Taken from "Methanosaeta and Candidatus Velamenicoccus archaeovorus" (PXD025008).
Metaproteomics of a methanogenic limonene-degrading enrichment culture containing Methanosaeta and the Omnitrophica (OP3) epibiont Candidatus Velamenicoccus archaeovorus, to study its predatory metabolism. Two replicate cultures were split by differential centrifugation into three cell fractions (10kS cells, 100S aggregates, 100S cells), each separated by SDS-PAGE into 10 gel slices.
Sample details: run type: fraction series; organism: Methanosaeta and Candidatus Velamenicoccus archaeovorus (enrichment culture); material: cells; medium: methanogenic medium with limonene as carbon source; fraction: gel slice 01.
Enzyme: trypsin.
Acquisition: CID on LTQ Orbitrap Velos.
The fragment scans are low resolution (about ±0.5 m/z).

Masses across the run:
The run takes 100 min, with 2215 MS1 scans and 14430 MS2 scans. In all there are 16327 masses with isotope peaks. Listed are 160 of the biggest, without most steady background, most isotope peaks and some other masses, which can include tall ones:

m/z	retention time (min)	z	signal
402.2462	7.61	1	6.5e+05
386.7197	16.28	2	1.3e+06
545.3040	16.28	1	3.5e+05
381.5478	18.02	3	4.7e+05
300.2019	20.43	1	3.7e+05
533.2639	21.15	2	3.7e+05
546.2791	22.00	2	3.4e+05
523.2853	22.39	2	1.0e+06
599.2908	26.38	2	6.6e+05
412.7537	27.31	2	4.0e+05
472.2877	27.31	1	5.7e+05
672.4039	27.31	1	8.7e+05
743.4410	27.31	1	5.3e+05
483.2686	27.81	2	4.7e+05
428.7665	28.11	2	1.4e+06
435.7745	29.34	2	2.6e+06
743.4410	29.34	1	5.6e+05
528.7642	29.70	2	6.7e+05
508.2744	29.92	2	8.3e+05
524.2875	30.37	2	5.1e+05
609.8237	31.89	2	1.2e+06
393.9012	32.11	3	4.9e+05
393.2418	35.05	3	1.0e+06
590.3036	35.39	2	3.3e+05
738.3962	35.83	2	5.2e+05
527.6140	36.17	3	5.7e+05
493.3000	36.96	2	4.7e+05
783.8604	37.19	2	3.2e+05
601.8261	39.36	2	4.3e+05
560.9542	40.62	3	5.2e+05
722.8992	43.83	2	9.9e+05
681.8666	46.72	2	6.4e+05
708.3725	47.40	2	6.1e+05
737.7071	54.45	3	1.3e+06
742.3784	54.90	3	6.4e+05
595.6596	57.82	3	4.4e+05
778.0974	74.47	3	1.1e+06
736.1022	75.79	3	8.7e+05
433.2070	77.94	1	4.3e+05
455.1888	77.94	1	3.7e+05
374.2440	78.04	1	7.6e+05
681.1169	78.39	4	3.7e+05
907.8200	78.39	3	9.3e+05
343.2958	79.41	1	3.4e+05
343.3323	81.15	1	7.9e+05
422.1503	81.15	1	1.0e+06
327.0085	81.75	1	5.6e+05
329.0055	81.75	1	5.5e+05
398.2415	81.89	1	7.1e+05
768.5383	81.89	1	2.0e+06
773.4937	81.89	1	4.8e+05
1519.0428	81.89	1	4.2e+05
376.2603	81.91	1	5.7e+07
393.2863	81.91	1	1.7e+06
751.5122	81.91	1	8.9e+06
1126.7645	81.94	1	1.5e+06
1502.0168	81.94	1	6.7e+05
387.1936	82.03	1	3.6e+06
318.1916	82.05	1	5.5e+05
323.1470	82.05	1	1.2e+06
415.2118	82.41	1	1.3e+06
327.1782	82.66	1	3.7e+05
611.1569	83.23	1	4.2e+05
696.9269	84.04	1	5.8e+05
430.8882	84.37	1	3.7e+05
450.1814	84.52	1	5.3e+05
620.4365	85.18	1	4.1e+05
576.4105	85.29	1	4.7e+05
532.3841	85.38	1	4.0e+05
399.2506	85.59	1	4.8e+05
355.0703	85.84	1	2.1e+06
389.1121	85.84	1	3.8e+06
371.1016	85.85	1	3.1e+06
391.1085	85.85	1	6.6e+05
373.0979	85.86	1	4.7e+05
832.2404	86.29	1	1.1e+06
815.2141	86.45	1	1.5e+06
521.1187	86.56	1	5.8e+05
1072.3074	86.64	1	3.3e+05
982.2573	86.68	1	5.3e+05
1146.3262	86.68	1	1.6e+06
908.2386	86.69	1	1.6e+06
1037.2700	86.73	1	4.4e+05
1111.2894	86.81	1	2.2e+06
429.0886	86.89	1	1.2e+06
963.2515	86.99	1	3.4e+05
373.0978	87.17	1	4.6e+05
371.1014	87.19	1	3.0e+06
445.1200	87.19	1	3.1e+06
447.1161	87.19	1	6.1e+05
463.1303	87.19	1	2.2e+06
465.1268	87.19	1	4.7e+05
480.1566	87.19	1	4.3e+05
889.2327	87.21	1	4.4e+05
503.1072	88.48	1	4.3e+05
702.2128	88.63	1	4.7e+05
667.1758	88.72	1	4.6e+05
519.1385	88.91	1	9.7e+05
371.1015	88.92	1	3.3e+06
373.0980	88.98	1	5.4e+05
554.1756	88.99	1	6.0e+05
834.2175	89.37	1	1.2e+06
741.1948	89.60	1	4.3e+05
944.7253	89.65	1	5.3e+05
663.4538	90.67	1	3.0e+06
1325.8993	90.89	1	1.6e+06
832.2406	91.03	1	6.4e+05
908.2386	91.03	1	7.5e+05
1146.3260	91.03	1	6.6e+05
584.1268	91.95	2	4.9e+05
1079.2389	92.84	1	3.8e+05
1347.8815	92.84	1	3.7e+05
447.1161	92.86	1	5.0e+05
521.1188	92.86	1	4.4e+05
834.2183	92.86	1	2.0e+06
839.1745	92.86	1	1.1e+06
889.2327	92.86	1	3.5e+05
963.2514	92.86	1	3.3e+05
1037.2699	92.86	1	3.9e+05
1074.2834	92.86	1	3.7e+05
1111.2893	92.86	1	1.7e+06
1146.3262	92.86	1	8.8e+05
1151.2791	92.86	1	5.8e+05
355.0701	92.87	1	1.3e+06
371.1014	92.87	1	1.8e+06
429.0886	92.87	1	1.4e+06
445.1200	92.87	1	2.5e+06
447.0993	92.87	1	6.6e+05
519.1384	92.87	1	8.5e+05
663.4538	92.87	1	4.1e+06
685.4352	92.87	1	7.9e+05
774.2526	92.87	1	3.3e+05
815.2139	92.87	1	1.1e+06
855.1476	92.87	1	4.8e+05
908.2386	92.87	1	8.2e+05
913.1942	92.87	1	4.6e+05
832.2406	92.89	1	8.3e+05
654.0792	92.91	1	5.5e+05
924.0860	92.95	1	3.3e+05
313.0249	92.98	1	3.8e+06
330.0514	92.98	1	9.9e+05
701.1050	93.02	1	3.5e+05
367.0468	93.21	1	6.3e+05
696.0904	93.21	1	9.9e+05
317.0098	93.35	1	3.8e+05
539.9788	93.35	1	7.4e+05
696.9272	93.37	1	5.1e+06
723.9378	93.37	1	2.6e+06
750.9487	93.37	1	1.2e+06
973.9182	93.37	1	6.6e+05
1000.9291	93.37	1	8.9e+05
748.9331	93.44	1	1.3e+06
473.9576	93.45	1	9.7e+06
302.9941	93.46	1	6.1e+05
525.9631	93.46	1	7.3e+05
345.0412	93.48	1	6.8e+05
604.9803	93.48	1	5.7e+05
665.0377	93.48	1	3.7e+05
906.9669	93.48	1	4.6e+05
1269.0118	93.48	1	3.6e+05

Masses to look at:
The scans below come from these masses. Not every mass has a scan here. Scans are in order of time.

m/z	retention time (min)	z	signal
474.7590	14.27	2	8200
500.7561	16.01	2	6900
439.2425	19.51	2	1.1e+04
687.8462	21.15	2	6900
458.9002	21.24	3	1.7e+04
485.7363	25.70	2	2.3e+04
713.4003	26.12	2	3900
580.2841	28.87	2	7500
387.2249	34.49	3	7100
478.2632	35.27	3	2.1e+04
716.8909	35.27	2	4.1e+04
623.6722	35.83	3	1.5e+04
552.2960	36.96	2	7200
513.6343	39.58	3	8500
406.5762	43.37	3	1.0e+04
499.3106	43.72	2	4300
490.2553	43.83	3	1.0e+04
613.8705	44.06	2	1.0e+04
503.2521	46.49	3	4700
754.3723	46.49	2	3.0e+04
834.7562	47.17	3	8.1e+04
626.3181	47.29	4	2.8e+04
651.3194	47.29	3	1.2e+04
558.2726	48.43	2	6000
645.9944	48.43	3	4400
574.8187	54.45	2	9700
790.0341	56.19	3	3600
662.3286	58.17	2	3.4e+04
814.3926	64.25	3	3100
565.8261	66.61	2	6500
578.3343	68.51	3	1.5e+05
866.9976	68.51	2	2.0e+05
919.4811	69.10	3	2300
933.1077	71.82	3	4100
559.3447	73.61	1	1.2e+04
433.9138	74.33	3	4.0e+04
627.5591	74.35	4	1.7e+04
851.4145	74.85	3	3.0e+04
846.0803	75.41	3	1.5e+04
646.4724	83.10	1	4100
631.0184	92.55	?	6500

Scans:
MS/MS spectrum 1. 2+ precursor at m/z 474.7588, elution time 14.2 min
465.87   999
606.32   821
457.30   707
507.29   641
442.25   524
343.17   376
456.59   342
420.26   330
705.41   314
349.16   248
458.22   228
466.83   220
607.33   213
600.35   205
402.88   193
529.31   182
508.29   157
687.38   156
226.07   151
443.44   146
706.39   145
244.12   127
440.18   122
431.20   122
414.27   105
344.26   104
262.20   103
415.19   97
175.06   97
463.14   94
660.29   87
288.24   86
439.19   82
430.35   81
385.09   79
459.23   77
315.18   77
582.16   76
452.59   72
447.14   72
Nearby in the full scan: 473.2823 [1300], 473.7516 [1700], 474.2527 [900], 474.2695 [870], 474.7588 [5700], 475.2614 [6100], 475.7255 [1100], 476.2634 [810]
Putative peptide: GSVVVSASSR (confidence 0.99)
Labelled peaks: 175.06: y1, 226.07: b3-H2O, 244.12: b3, 262.20: y2, 315.18: a4, 343.17: b4, 349.16: y3, 402.88: y8++, 414.27: a5, 420.26: y4, 442.25: b5, 443.44: b5 isotope, 465.87: parent-H2O++, 507.29: y5, 508.29: y5 isotope, 529.31: b6, 600.35: b7, 606.32: y6, 607.33: y6 isotope, 687.38: b8, 705.41: y7, 706.39: y7 isotope

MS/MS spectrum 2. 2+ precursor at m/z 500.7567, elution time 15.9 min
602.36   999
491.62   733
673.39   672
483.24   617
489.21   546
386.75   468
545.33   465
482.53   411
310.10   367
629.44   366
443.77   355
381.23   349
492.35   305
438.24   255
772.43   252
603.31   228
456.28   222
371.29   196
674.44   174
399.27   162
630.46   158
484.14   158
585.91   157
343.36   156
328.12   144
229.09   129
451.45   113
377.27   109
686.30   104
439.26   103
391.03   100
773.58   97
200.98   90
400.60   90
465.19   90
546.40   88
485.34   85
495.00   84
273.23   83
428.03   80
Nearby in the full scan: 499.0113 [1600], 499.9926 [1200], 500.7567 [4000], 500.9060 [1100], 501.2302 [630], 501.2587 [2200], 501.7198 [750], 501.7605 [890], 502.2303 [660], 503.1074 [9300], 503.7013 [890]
Putative peptide: EVVAGPASDR (confidence 0.99)
Labelled peaks: 229.09: b2, 273.23: y5++ or y2-NH3, 328.12: b3 or y7-H2O++, 371.29: a4, 377.27: y3, 381.23: b4-H2O, 386.75: y8++, 399.27: b4, 428.03: y9-NH3++, 438.24: b5-H2O, 439.26: b5-H2O isotope, 456.28: b5, 491.62: parent-H2O++, 545.33: y5, 546.40: y5 isotope, 602.36: y6, 603.31: y6 isotope, 673.39: y7, 674.44: y7 isotope, 772.43: y8, 773.58: y8 isotope

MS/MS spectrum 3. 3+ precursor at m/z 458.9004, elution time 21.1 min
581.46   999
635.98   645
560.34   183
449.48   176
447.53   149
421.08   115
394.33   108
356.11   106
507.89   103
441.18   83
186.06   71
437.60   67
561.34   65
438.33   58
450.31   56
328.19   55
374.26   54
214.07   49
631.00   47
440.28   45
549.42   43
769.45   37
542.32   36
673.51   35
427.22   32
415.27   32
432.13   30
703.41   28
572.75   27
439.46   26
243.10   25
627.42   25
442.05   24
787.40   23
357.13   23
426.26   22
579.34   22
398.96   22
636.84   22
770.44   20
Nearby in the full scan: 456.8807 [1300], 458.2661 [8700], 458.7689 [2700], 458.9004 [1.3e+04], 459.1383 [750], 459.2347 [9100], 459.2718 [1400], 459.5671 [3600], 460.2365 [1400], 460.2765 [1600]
Putative peptide: NVM(ox)ANHLAM(ox)ITK (confidence 0.98)
Labelled peaks: 186.06: a2, 214.07: b2, 421.08: y11+++, 432.13: b4, 507.89: b9++ or y9++, 579.34: y5, 581.46: y10++, 631.00: y11++

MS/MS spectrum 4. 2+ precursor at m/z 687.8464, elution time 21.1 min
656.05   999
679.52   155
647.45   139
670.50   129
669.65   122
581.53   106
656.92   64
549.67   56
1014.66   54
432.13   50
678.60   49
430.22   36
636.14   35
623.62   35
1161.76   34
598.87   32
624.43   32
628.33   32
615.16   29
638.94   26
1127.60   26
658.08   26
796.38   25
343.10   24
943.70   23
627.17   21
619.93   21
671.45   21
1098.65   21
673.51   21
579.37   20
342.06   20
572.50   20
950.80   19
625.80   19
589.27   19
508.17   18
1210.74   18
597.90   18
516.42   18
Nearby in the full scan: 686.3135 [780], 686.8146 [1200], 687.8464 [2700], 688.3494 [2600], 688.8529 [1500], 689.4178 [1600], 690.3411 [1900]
Same neutral mass as scan 3, in a different charge state and at about the same time. The peaks in common include that scan's b4, y5 and y10++.
Putative peptide: NVM(ox)ANHLAM(ox)ITK (confidence 0.99)
Labelled peaks: 432.13: b4, 579.37: y5, 581.53: y10++, 796.38: b7, 943.70: y8, 1127.60: b10, 1161.76: y10, 1210.74: b11-H2O

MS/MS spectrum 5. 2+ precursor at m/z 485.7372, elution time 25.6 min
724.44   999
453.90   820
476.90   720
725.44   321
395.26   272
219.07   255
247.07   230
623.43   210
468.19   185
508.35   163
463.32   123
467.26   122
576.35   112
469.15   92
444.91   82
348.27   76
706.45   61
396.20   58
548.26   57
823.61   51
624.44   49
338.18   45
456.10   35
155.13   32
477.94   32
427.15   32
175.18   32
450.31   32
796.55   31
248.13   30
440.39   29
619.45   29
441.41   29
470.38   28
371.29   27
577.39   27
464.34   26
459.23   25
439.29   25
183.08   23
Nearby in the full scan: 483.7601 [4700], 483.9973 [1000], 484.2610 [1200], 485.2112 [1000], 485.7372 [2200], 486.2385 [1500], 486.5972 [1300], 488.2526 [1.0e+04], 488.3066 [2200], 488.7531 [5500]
Putative peptide: M(ox)VTDIGYR (confidence 0.99)
Labelled peaks: 175.18: y1, 219.07: a2, 247.07: b2, 338.18: y2, 348.27: b3, 395.26: y3, 396.20: y3 isotope, 463.32: b4, 464.34: b4 isotope, 476.90: parent-H2O++, 508.35: y4, 576.35: b5, 577.39: b5 isotope, 623.43: y5, 624.44: y5 isotope, 706.45: y6-H2O, 724.44: y6, 725.44: y6 isotope, 796.55: b7, 823.61: y7

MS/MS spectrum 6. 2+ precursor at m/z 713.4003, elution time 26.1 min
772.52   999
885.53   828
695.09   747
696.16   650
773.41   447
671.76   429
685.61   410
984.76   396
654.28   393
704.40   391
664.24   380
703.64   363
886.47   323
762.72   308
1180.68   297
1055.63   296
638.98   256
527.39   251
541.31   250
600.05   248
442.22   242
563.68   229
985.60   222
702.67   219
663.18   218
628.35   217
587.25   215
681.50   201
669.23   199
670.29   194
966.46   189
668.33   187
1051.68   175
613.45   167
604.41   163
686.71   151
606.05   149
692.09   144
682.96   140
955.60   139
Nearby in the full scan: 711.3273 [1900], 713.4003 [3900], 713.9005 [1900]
Putative peptide: VAEAAVIGKPDEVK (confidence 0.99)
Labelled peaks: 442.22: b5, 541.31: b6, 587.25: y5, 628.35: y12++, 654.28: b7, 664.24: y13++, 704.40: parent-H2O++, 772.52: y7, 773.41: y7 isotope, 885.53: y8, 886.47: y8 isotope, 984.76: y9, 985.60: y9 isotope, 1051.68: b11, 1055.63: y10, 1180.68: b12

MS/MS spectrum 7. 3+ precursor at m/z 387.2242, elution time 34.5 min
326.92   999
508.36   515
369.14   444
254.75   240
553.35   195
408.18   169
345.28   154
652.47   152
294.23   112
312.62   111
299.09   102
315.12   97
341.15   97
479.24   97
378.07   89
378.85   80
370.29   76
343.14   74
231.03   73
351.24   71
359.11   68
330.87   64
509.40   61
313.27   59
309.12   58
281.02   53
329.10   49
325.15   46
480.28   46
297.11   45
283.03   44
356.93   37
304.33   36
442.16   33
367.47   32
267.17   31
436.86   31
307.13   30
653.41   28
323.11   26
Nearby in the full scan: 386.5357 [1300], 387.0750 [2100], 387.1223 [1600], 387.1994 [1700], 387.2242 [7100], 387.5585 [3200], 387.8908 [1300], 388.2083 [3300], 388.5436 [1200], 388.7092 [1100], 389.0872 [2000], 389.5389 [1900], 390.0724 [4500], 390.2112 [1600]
Putative peptide: ARPDLVYGLR (confidence 0.98)
Labelled peaks: 254.75: y4++, 304.33: y5++, 325.15: b3, 326.92: b6++, 345.28: y3, 408.18: b7++, 436.86: b8++, 508.36: y4, 509.40: y4 isotope, 553.35: b5, 652.47: b6, 653.41: b6 isotope

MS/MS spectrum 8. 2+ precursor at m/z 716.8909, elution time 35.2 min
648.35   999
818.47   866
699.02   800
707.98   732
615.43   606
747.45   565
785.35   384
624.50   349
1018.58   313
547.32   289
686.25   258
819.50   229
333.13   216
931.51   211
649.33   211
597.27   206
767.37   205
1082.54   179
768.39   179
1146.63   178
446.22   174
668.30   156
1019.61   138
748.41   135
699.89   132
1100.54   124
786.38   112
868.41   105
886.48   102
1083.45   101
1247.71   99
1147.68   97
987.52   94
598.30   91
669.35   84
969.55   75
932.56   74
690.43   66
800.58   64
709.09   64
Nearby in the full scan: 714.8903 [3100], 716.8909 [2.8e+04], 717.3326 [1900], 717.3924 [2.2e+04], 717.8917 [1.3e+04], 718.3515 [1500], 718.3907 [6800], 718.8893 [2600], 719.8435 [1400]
Putative peptide: GQTQSLAVTTLGTR (confidence 0.99)
Labelled peaks: 333.13: y3, 446.22: y4, 547.32: y5, 597.27: b6-H2O, 615.43: b6, 624.50: y12++, 648.35: y6, 649.33: y6 isotope, 668.30: b7-H2O, 669.35: b7-H2O isotope, 686.25: b7, 707.98: parent-H2O++, 747.45: y7, 748.41: y7 isotope, 767.37: b8-H2O, 785.35: b8, 786.38: b8 isotope, 800.58: y8-H2O, 818.47: y8, 819.50: y8 isotope, 868.41: b9-H2O, 886.48: b9, 931.51: y9, 932.56: y9 isotope, 969.55: b10-H2O, 987.52: b10, 1018.58: y10, 1019.61: y10 isotope, 1082.54: b11-H2O, 1083.45: b11-H2O isotope, 1100.54: b11, 1146.63: y11, 1147.68: y11 isotope, 1247.71: y12

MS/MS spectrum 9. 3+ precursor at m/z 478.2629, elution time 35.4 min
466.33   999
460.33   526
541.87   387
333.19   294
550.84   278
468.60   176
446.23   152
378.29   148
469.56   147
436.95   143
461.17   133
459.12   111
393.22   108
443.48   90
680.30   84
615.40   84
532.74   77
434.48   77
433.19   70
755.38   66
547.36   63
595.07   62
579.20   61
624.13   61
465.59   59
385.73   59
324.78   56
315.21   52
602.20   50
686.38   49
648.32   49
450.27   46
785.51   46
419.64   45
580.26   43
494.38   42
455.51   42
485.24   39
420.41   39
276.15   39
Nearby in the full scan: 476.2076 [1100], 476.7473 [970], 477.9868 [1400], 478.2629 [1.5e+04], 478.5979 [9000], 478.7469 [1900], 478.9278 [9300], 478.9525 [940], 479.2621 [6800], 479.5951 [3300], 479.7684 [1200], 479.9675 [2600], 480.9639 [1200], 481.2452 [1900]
The same neutral mass as scan 8, in a different charge state and at about the same time. The peaks in common include that scan's b6, b7, b8, y3, y4, y5 and y6.
Putative peptide: GQTQSLAVTTLGTR (confidence 0.99)
Labelled peaks: 276.15: y2, 315.21: y3-H2O, 333.19: y3, 393.22: b8++, 446.23: y4, 466.33: y9++, 494.38: b10++, 541.87: b11-H2O++, 547.36: y5, 550.84: b11++, 615.40: b6, 648.32: y6, 686.38: b7, 785.51: b8

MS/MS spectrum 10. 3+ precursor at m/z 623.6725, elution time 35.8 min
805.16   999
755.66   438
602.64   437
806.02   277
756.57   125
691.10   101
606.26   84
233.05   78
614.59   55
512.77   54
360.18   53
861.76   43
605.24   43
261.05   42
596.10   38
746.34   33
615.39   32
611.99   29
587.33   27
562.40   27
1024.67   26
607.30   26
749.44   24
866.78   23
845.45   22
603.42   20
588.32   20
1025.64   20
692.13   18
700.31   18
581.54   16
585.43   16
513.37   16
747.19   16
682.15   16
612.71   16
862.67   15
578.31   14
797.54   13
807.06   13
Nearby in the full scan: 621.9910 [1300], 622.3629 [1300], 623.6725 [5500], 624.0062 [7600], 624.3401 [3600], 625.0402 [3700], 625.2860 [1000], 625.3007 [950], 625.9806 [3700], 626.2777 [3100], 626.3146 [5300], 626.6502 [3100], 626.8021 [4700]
Putative peptide: M(ox)IVEEQVPVKPVVEEK (confidence 0.99)
Labelled peaks: 233.05: a2, 261.05: b2, 360.18: b3, 562.40: y10++, 691.10: y12++, 746.34: b6, 747.19: b6 isotope, 755.66: y13++, 805.16: y14++, 845.45: b7, 1024.67: y9, 1025.64: y9 isotope

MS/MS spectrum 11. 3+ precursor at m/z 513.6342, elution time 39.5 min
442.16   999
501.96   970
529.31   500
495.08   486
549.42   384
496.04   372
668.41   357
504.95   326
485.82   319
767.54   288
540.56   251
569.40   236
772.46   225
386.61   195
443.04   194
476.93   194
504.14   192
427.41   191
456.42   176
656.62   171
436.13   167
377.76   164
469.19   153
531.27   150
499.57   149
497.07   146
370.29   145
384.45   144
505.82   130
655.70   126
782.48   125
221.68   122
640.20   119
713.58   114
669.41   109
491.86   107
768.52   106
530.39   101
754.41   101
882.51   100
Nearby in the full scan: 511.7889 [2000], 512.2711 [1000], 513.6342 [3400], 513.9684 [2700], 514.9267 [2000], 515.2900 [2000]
Putative peptide: IDKVIVVDQSPIGR (confidence 0.99)
Labelled peaks: 221.68: y4++, 377.76: y7-H2O++, 384.45: b7++, 386.61: y7++, 427.41: y8-H2O++, 436.13: y8++, 442.16: y4 or b8++, 456.42: b4, 476.93: y9-H2O++, 485.82: y9++, 529.31: y5, 530.39: y5 isotope, 540.56: b10-H2O++, 549.42: b10++, 569.40: b5, 668.41: b6, 669.41: b6 isotope, 713.58: y13++, 754.41: y7-H2O, 767.54: b7, 768.52: b7 isotope, 772.46: y7, 882.51: b8

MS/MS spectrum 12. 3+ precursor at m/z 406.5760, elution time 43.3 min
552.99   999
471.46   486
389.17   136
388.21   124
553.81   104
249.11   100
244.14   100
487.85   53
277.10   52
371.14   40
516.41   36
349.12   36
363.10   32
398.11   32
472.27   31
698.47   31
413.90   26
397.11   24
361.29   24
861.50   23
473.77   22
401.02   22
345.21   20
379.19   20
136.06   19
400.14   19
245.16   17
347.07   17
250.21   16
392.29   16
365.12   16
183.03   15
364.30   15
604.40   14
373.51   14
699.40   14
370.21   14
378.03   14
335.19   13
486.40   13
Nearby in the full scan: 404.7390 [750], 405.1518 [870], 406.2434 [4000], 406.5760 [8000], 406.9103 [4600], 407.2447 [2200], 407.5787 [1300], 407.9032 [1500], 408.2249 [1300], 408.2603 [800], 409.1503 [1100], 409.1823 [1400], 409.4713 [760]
Putative peptide: IYDVLKIEPK (confidence 0.99)
Labelled peaks: 244.14: y2, 249.11: a2, 277.10: b2, 413.90: y7++, 471.46: y8++, 487.85: b8++, 552.99: y9++

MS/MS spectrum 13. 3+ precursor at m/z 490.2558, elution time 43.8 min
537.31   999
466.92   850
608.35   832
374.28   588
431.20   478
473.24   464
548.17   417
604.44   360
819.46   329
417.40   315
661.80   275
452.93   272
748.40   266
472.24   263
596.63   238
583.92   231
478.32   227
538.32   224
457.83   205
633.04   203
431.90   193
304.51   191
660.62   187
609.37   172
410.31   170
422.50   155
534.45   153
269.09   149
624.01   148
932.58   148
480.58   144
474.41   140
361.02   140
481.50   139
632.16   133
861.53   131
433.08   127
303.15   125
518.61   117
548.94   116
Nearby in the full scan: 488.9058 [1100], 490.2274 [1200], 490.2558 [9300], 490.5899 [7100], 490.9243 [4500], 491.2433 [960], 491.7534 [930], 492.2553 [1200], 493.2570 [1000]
Putative peptide: LSRDEFLAYAQR (confidence 0.99)
Labelled peaks: 303.15: y2, 374.28: y3, 422.50: b7-H2O++, 431.20: b7++, 452.93: y11+++, 457.83: b8-H2O++, 466.92: b8++, 472.24: b4, 537.31: y4, 538.32: y4 isotope, 548.17: b9++, 583.92: b10++, 608.35: y5, 609.37: y5 isotope, 748.40: b6, 861.53: b7, 932.58: b8

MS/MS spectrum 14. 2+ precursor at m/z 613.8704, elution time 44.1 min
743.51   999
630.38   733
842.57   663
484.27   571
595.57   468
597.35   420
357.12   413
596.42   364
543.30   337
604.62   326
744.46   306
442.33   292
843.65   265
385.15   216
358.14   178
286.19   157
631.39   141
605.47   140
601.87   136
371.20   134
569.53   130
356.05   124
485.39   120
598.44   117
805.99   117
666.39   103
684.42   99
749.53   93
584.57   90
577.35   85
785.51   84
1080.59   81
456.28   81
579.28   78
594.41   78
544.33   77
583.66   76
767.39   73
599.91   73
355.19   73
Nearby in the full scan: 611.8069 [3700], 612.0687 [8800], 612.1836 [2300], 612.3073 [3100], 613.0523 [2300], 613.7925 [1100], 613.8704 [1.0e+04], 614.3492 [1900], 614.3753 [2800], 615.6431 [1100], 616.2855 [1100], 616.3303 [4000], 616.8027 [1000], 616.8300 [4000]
Putative peptide: IGDVVLSTPVVK (confidence 0.99)
Labelled peaks: 286.19: b3, 385.15: b4, 442.33: y4, 456.28: a5, 484.27: b5, 485.39: b5 isotope, 543.30: y5, 544.33: y5 isotope, 579.28: b6-H2O, 597.35: b6, 598.44: b6 isotope, 604.62: parent-H2O++, 630.38: y6, 631.39: y6 isotope, 666.39: b7-H2O, 684.42: b7, 743.51: y7, 744.46: y7 isotope, 767.39: b8-H2O, 785.51: b8, 842.57: y8, 843.65: y8 isotope, 1080.59: b11

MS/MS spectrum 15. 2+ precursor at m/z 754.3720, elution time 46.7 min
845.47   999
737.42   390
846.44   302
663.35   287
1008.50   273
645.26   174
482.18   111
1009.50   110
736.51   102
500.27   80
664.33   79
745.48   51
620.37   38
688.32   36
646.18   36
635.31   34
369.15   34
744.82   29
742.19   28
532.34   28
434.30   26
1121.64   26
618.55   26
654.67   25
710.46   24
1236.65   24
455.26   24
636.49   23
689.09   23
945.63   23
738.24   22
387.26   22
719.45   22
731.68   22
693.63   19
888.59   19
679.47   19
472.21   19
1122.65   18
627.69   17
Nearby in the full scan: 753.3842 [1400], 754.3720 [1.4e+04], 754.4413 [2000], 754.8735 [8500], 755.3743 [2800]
Putative peptide: SLADLYPQADSATR (confidence 0.99)
Labelled peaks: 369.15: b4-H2O, 387.26: b4, 434.30: y4, 482.18: b5-H2O, 500.27: b5, 532.34: y5-NH3, 620.37: y6, 635.31: a6, 645.26: b6-H2O or y12-H2O++, 663.35: b6, 664.33: b6 isotope, 745.48: parent-H2O++, 845.47: y8, 846.44: y8 isotope, 888.59: b8, 1008.50: y9, 1009.50: y9 isotope, 1121.64: y10, 1122.65: y10 isotope, 1236.65: y11

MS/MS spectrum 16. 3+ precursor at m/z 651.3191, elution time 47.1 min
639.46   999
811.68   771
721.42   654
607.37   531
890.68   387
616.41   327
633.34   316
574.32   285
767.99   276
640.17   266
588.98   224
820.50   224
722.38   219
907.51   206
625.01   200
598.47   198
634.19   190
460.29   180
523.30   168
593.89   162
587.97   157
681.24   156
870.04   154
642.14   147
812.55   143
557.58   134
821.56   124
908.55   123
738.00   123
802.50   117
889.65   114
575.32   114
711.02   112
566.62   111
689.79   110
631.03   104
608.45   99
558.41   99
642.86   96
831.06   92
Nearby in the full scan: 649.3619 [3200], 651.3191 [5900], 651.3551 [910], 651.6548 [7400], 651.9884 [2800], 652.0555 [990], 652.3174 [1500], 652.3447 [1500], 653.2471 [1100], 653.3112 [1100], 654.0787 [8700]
Putative peptide: GDGTSNEDRISVFNSVVR (confidence 0.99)
Labelled peaks: 460.29: y4, 523.30: b10++, 574.32: y5, 575.32: y5 isotope, 588.98: y10++, 607.37: b12-H2O++, 616.41: b12++, 689.79: b13++, 711.02: y12++, 721.42: y6, 722.38: y6 isotope, 738.00: b14-H2O++, 767.99: y13++, 802.50: y7-H2O or y14-H2O++, 811.68: y14++, 820.50: y7, 821.56: y7 isotope, 831.06: b16-H2O++, 889.65: b17++, 890.68: y16++, 907.51: y8, 908.55: y8 isotope

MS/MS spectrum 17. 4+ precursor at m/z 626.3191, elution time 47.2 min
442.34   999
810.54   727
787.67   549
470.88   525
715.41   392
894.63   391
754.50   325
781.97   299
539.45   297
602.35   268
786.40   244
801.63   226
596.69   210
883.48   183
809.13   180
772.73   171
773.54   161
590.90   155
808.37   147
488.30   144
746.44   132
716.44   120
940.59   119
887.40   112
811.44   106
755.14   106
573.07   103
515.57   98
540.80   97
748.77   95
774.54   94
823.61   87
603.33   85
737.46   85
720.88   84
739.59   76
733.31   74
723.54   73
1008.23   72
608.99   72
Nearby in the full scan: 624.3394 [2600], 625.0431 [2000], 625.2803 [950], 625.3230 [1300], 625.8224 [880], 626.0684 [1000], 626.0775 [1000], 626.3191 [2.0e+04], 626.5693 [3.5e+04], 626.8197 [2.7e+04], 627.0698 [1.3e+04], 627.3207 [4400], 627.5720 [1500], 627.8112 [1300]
Putative peptide: AAVTGDTVGDPYKDTAGPAINPMIK (confidence 0.99)
Labelled peaks: 442.34: y8++, 470.88: y9++, 488.30: y4, 602.35: y5, 603.33: y5 isotope, 715.41: y6 or b8, 737.46: b15-H2O++, 746.44: b15++, 754.50: y22+++, 781.97: b16++, 786.40: y7, 787.67: y23+++, 808.37: y15++, 810.54: b17++, 883.48: y8, 887.40: b10, 894.63: y17++ or b19++, 940.59: y9, 1008.23: b21++

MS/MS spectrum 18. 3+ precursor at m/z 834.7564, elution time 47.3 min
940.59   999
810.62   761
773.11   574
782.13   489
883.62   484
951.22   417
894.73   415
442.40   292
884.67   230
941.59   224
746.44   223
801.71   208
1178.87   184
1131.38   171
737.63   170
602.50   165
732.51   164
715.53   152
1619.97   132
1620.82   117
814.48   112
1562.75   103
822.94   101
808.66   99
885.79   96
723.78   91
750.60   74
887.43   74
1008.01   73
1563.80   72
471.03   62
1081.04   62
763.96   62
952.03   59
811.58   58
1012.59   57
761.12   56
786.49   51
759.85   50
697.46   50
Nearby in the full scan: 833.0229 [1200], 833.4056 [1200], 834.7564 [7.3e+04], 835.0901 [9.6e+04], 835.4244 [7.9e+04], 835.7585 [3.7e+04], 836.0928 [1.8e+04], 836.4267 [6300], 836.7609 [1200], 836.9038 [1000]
The same neutral mass as scan 17, at another charge and at about the same time. Shared peaks include scan 17's b21++, y5, y7, y8, y8++, y9, y9++ and y15++.
Putative peptide: AAVTGDTVGDPYKDTAGPAINPMIK (confidence 0.99)
Labelled peaks: 442.40: y8++, 471.03: y9++, 602.50: y5, 715.53: y6 or b8, 737.63: b15-H2O++, 746.44: b15++, 759.85: y14++, 773.11: b16-H2O++, 782.13: b16++, 786.49: y7, 801.71: b17-H2O++, 808.66: y15++, 810.62: b17++, 883.62: y8, 884.67: y8 isotope, 887.43: b10, 894.73: y17++ or b19++, 940.59: y9, 941.59: y9 isotope, 951.22: b20++, 1008.01: b21++, 1131.38: y22++, 1178.87: b24++, 1562.75: b16, 1563.80: b16 isotope, 1619.97: b17, 1620.82: b17 isotope

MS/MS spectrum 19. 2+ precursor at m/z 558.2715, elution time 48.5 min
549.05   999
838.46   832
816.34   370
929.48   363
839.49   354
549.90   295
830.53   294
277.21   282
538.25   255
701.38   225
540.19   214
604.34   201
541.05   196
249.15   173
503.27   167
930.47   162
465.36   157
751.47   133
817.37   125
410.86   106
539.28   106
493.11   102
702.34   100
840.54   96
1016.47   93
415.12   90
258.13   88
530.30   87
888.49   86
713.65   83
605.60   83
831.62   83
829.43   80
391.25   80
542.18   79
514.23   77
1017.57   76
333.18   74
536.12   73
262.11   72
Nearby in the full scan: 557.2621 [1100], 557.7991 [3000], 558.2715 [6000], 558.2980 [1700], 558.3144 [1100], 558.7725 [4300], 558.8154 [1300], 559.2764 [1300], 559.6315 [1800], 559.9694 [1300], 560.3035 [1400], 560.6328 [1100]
Putative peptide: VSLDYFESR (confidence 0.99)
Labelled peaks: 262.11: y2, 391.25: y3, 415.12: b4, 465.36: y7++, 538.25: y4, 539.28: y4 isotope, 549.05: parent-H2O++, 701.38: y5, 702.34: y5 isotope, 816.34: y6, 817.37: y6 isotope, 929.48: y7, 930.47: y7 isotope, 1016.47: y8, 1017.57: y8 isotope

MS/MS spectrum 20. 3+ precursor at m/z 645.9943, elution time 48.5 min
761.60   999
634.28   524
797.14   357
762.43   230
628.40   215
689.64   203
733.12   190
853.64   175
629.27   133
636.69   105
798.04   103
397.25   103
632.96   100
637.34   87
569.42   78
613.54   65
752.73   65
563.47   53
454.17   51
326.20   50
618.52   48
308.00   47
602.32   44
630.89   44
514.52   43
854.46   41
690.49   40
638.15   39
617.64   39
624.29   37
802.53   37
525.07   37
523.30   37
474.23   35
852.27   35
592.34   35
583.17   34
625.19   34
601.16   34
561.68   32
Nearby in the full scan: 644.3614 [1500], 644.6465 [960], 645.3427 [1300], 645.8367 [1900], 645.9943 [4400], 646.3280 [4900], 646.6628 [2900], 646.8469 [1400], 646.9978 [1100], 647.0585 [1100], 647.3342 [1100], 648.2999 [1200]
Putative peptide: unassigned

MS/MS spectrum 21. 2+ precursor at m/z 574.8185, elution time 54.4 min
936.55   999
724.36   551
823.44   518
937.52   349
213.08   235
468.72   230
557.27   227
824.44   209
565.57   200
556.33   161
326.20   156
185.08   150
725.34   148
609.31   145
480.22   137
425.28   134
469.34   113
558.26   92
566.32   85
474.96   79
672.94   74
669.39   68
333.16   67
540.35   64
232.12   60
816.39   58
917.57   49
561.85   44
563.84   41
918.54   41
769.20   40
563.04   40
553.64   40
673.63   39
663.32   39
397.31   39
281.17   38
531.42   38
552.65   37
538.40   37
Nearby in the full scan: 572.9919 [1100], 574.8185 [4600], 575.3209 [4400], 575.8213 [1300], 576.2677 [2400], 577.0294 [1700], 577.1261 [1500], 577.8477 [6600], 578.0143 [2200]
Putative peptide: VIIVDEFTGR (confidence 0.99)
Labelled peaks: 185.08: a2, 213.08: b2, 232.12: y2, 326.20: b3, 333.16: y3, 397.31: a4, 425.28: b4, 468.72: y8++, 480.22: y4, 540.35: b5, 565.57: parent-H2O++, 609.31: y5, 669.39: b6, 724.36: y6, 725.34: y6 isotope, 816.39: b7, 823.44: y7, 824.44: y7 isotope, 917.57: b8, 936.55: y8, 937.52: y8 isotope

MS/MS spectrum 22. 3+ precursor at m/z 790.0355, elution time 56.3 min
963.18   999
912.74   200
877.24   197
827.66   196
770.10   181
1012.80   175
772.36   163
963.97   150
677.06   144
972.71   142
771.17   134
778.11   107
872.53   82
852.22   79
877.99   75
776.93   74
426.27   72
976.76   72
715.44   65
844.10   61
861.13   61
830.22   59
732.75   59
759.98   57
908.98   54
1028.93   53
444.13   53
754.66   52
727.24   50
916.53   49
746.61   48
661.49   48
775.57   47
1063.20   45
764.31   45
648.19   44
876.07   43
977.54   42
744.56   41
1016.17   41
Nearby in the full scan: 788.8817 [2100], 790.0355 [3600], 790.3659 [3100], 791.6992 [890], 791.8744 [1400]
Putative peptide: AGDTVTAVDGEPVRFWEDM(ox)TR (confidence 0.90)
Labelled peaks: 426.27: b5-H2O, 677.06: y10++, 715.44: b8, 770.10: y12++, 827.66: y13++, 877.24: y14++, 912.74: y15++, 963.18: y16++, 1012.80: y17++, 1063.20: y18++

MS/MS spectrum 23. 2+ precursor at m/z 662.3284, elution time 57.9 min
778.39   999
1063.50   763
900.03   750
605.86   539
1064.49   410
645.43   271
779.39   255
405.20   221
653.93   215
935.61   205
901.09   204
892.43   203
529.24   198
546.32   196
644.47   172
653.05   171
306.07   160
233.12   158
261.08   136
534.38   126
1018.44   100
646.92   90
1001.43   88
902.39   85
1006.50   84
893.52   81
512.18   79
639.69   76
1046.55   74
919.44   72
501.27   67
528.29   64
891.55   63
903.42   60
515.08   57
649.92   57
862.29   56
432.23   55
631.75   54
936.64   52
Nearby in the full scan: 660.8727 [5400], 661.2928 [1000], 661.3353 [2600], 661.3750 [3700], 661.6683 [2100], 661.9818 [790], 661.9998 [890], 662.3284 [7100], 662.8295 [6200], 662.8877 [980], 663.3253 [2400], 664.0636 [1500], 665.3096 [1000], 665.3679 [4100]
Putative peptide: IFGNNPFEVMR (confidence 0.99)
Labelled peaks: 233.12: a2, 261.08: b2, 306.07: y2, 405.20: y3, 432.23: b4, 528.29: b5-H2O, 529.24: b5-NH3, 534.38: y4, 546.32: b5, 605.86: y10++, 778.39: y6, 779.39: y6 isotope, 891.55: a8, 892.43: y7, 893.52: y7 isotope, 902.39: b8-NH3, 903.42: b8-NH3 isotope, 919.44: b8, 1001.43: b9-NH3, 1006.50: y8, 1018.44: b9, 1046.55: y9-NH3, 1063.50: y9, 1064.49: y9 isotope

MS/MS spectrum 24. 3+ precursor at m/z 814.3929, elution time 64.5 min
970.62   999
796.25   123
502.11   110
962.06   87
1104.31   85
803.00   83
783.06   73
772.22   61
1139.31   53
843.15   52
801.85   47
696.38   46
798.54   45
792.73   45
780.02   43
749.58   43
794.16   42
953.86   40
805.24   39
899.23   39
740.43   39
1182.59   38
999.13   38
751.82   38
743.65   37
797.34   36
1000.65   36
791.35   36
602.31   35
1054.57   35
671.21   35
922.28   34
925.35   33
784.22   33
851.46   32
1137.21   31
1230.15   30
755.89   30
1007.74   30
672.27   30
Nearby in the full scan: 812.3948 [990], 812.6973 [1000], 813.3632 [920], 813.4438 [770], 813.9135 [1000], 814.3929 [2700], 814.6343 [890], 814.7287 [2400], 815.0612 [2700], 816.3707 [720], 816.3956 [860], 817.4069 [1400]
Putative peptide: SDSLVPANDPSVLFTSAGM(ox)NQFK (confidence 0.90)
Labelled peaks: 502.11: b5, 851.46: b17++, 899.23: b9, 970.62: y18++, 1182.59: b12

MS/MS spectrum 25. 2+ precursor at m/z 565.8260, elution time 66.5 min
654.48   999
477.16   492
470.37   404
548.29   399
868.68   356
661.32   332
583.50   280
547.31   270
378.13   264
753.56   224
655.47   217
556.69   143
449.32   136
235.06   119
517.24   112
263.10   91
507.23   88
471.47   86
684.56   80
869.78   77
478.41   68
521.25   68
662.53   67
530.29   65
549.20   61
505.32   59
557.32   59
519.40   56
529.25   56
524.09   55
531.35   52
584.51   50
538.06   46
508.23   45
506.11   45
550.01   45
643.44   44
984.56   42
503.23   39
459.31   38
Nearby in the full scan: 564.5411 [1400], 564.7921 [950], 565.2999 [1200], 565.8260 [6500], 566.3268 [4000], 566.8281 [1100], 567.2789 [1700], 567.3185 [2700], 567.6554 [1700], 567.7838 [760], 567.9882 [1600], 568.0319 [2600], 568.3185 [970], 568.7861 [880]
Putative peptide: DFDVAIPIIK (confidence 0.99)
Labelled peaks: 235.06: a2, 263.10: b2, 378.13: b3, 449.32: a4, 459.31: b4-H2O, 470.37: y4, 471.47: y4 isotope, 477.16: b4, 530.29: b5-H2O, 548.29: b5, 549.20: b5 isotope, 556.69: parent-H2O++, 583.50: y5, 584.51: y5 isotope, 643.44: b6-H2O, 654.48: y6, 655.47: y6 isotope, 661.32: b6, 753.56: y7, 868.68: y8, 869.78: y8 isotope, 984.56: b9

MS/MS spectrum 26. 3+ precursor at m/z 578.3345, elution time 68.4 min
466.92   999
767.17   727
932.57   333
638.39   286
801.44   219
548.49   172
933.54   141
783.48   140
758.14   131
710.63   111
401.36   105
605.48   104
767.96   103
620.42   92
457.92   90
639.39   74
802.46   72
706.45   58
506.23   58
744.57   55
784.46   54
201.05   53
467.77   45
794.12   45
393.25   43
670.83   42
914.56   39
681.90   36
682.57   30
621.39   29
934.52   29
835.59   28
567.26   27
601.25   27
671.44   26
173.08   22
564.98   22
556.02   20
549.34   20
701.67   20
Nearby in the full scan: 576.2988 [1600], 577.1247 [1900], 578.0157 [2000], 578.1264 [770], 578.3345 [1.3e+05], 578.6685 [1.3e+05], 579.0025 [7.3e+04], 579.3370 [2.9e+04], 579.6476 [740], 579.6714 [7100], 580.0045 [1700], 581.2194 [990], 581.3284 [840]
Putative peptide: TVLGPVAYPETVLFVK (confidence 0.99)
Labelled peaks: 173.08: a2, 201.05: b2, 393.25: y3, 401.36: b8++, 457.92: y8-H2O++, 466.92: y8++, 548.49: y9++, 564.98: b11++, 567.26: b6, 605.48: y5, 620.42: b7-H2O, 621.39: b7-H2O isotope, 638.39: b7, 639.39: b7 isotope, 670.83: b13++, 681.90: y12++, 706.45: y6, 710.63: y13++, 744.57: b14++, 758.14: y14-H2O++, 767.17: y14++, 783.48: b8-H2O, 784.46: b8-H2O isotope, 794.12: b15++, 801.44: b8, 802.46: b8 isotope, 835.59: y7, 914.56: y8-H2O, 932.57: y8, 933.54: y8 isotope

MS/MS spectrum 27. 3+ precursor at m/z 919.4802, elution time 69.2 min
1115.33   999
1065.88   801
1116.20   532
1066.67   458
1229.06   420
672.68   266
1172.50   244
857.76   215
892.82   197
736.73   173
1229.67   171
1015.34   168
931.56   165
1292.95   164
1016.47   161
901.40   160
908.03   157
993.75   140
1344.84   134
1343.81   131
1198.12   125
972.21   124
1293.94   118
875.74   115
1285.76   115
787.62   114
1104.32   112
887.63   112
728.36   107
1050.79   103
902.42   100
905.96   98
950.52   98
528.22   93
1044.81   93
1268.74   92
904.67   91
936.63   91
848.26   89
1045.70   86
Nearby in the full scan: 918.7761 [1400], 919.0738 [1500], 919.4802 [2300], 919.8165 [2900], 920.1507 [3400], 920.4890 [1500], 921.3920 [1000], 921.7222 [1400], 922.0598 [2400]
Putative peptide: ATGANIVTSLDELKPSDLGSAALVEER (confidence 0.90)
Labelled peaks: 528.22: b6, 672.68: y13++, 728.36: b8, 736.73: y14++, 787.62: y7, 857.76: y16++, 904.67: b18-H2O++, 931.56: y9, 1015.34: y19++, 1044.81: y10, 1065.88: y20++, 1104.32: b23-H2O++, 1115.33: y21++, 1172.50: b12, 1229.06: y23++, 1229.67: y12-NH3, 1285.76: b13, 1292.95: y25++, 1343.81: y13, 1344.84: y13 isotope

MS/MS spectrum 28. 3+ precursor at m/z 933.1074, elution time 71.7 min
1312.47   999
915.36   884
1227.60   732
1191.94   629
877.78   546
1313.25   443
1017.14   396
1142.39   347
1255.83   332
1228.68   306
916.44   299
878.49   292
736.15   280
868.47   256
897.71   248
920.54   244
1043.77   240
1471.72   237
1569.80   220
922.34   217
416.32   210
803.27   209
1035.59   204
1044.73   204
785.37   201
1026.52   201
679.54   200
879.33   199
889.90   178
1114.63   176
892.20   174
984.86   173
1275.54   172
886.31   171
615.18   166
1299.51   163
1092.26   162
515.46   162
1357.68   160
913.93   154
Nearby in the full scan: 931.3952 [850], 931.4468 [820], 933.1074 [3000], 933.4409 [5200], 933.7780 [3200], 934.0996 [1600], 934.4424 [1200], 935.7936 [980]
Putative peptide: NPGN(deam)GDAAFYGEYLVNAQGEDVVAGIR (confidence 0.65); else N(deam)PGNGDAAFYGEYLVNAQGEDVVAGIR (confidence 0.05); else another sequence or form (confidence 0.30)
The fragments leave the site open.
Labelled peaks for the first candidate: 416.32: y4, 515.46: y5, 615.18: y12++, 679.54: b13++, 736.15: b14++, 785.37: b15++, 877.78: b17++, 915.36: y9, 916.44: y9 isotope, 1043.77: y10, 1114.63: y11, 1142.39: b22++, 1191.94: b23++, 1255.83: b25++, 1312.47: b26++, 1357.68: b13, 1569.80: b15

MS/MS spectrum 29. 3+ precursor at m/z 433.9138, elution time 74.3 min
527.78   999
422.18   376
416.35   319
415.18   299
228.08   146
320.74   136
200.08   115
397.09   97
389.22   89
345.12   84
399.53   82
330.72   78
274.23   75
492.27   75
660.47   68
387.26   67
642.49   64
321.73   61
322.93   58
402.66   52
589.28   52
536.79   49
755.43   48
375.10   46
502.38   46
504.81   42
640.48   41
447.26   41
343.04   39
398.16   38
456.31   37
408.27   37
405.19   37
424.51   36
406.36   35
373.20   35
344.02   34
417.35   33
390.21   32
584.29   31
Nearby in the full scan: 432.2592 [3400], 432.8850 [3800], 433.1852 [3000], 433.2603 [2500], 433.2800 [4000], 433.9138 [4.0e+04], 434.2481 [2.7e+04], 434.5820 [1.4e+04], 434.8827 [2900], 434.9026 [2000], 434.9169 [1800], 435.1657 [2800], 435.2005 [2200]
Putative peptide: NLADIIGTLDVR (confidence 0.99)
Labelled peaks: 200.08: a2, 228.08: b2, 274.23: y2, 320.74: b6++, 330.72: y6++, 387.26: y7++, 389.22: y3, 390.21: y3 isotope, 399.53: b8++, 456.31: b9++, 502.38: y4, 527.78: y10-H2O++, 640.48: b6, 660.47: y6

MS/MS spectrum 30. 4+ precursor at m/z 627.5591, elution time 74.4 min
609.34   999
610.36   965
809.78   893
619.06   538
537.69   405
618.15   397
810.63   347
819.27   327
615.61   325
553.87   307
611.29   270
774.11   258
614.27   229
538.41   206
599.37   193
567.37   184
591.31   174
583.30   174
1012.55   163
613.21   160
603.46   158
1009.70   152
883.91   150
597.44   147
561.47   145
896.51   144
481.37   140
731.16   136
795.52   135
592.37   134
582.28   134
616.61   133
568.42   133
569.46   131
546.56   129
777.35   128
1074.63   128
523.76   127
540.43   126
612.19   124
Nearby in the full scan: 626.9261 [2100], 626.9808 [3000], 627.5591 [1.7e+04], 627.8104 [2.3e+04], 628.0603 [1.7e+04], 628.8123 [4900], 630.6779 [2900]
Putative peptide: VFTGDQELADDLEPQFVLDVEK (confidence 0.60); else another sequence or form (confidence 0.40)
Labelled peaks: 603.46: y5, 774.11: y13++, 777.35: b7, 809.78: y14++, 1009.70: b18++, 1074.63: y9

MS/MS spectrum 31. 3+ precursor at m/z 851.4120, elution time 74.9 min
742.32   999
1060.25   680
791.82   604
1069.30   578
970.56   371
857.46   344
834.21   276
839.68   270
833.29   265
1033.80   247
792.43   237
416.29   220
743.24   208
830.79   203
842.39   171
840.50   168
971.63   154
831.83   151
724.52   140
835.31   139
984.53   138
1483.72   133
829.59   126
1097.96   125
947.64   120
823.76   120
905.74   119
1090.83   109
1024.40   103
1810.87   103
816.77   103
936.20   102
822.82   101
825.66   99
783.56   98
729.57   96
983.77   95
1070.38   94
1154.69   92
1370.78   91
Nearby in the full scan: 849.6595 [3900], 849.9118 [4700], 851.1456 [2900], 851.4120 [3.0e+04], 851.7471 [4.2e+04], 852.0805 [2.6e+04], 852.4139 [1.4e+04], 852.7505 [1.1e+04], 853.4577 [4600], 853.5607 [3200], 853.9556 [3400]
Putative peptide: SM(ox)AVTFAEMGLTDLVLDPGTAPN(deam)GK (confidence 0.75); else SMAVTFAEM(ox)GLTDLVLDPGTAPN(deam)GK (confidence 0.10); else another sequence or form (confidence 0.15)
The fragments leave the site open.
Labelled peaks for the first candidate: 416.29: y4, 724.52: b7 or y8-H2O, 742.32: y8 or b14++, 791.82: b15++, 839.68: b16-H2O++, 857.46: y9, 970.56: y10, 971.63: y10 isotope, 984.53: b9, 1024.40: y20++ or b20-H2O++, 1033.80: b20++, 1060.25: b21-H2O++, 1069.30: b21++, 1154.69: b11, 1370.78: b13, 1483.72: b14, 1810.87: b17

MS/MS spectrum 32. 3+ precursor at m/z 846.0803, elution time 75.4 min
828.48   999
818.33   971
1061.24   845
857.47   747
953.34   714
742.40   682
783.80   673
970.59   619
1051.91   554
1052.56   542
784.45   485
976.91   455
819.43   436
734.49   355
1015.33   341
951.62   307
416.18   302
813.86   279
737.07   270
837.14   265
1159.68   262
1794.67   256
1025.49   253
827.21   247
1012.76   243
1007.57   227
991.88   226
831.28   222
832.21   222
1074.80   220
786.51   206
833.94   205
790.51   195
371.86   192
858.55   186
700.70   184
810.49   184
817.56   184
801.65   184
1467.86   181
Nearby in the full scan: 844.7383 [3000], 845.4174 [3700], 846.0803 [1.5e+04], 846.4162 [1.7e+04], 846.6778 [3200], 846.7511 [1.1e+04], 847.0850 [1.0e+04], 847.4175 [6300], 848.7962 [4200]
Putative peptide: SMAVTFAEMGLTDLVLDPGTAPN(deam)GK (confidence 0.85); else another sequence or form (confidence 0.15)
Labelled peaks: 371.86: y8++, 416.18: y4, 734.49: b14++, 742.40: y8, 783.80: b15++, 857.47: y9, 858.55: y9 isotope, 970.59: y10, 1007.57: b10-H2O, 1025.49: b10 or b20++, 1051.91: b21-H2O++, 1061.24: b21++, 1074.80: y21++, 1159.68: y23++, 1467.86: b14, 1794.67: b17

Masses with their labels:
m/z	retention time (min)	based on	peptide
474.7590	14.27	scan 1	GSVVVSASSR
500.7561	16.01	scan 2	EVVAGPASDR
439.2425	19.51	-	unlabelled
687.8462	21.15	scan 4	NVM(ox)ANHLAM(ox)ITK
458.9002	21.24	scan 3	NVM(ox)ANHLAM(ox)ITK
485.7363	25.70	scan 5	M(ox)VTDIGYR
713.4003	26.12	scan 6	VAEAAVIGKPDEVK
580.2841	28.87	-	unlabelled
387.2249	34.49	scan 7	ARPDLVYGLR
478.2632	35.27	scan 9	GQTQSLAVTTLGTR
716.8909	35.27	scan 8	GQTQSLAVTTLGTR
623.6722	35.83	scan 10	M(ox)IVEEQVPVKPVVEEK
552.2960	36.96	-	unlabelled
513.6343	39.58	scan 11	IDKVIVVDQSPIGR
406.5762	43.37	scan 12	IYDVLKIEPK
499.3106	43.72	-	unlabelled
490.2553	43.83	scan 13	LSRDEFLAYAQR
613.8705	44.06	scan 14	IGDVVLSTPVVK
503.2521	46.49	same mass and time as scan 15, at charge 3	SLADLYPQADSATR
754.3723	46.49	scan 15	SLADLYPQADSATR
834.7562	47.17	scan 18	AAVTGDTVGDPYKDTAGPAINPMIK
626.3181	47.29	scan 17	AAVTGDTVGDPYKDTAGPAINPMIK
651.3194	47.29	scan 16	GDGTSNEDRISVFNSVVR
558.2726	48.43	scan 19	VSLDYFESR
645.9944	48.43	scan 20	unlabelled
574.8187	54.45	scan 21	VIIVDEFTGR
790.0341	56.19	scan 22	AGDTVTAVDGEPVRFWEDM(ox)TR
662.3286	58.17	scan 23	IFGNNPFEVMR
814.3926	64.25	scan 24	SDSLVPANDPSVLFTSAGM(ox)NQFK
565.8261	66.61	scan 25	DFDVAIPIIK
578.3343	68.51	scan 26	TVLGPVAYPETVLFVK
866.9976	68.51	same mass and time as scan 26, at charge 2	TVLGPVAYPETVLFVK
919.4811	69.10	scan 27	ATGANIVTSLDELKPSDLGSAALVEER
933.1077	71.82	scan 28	NPGN(deam)GDAAFYGEYLVNAQGEDVVAGIR (uncertain)
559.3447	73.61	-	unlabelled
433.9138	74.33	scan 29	NLADIIGTLDVR
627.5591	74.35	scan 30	VFTGDQELADDLEPQFVLDVEK (uncertain)
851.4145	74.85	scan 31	SM(ox)AVTFAEMGLTDLVLDPGTAPN(deam)GK (site uncertain)
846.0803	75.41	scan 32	SMAVTFAEMGLTDLVLDPGTAPN(deam)GK
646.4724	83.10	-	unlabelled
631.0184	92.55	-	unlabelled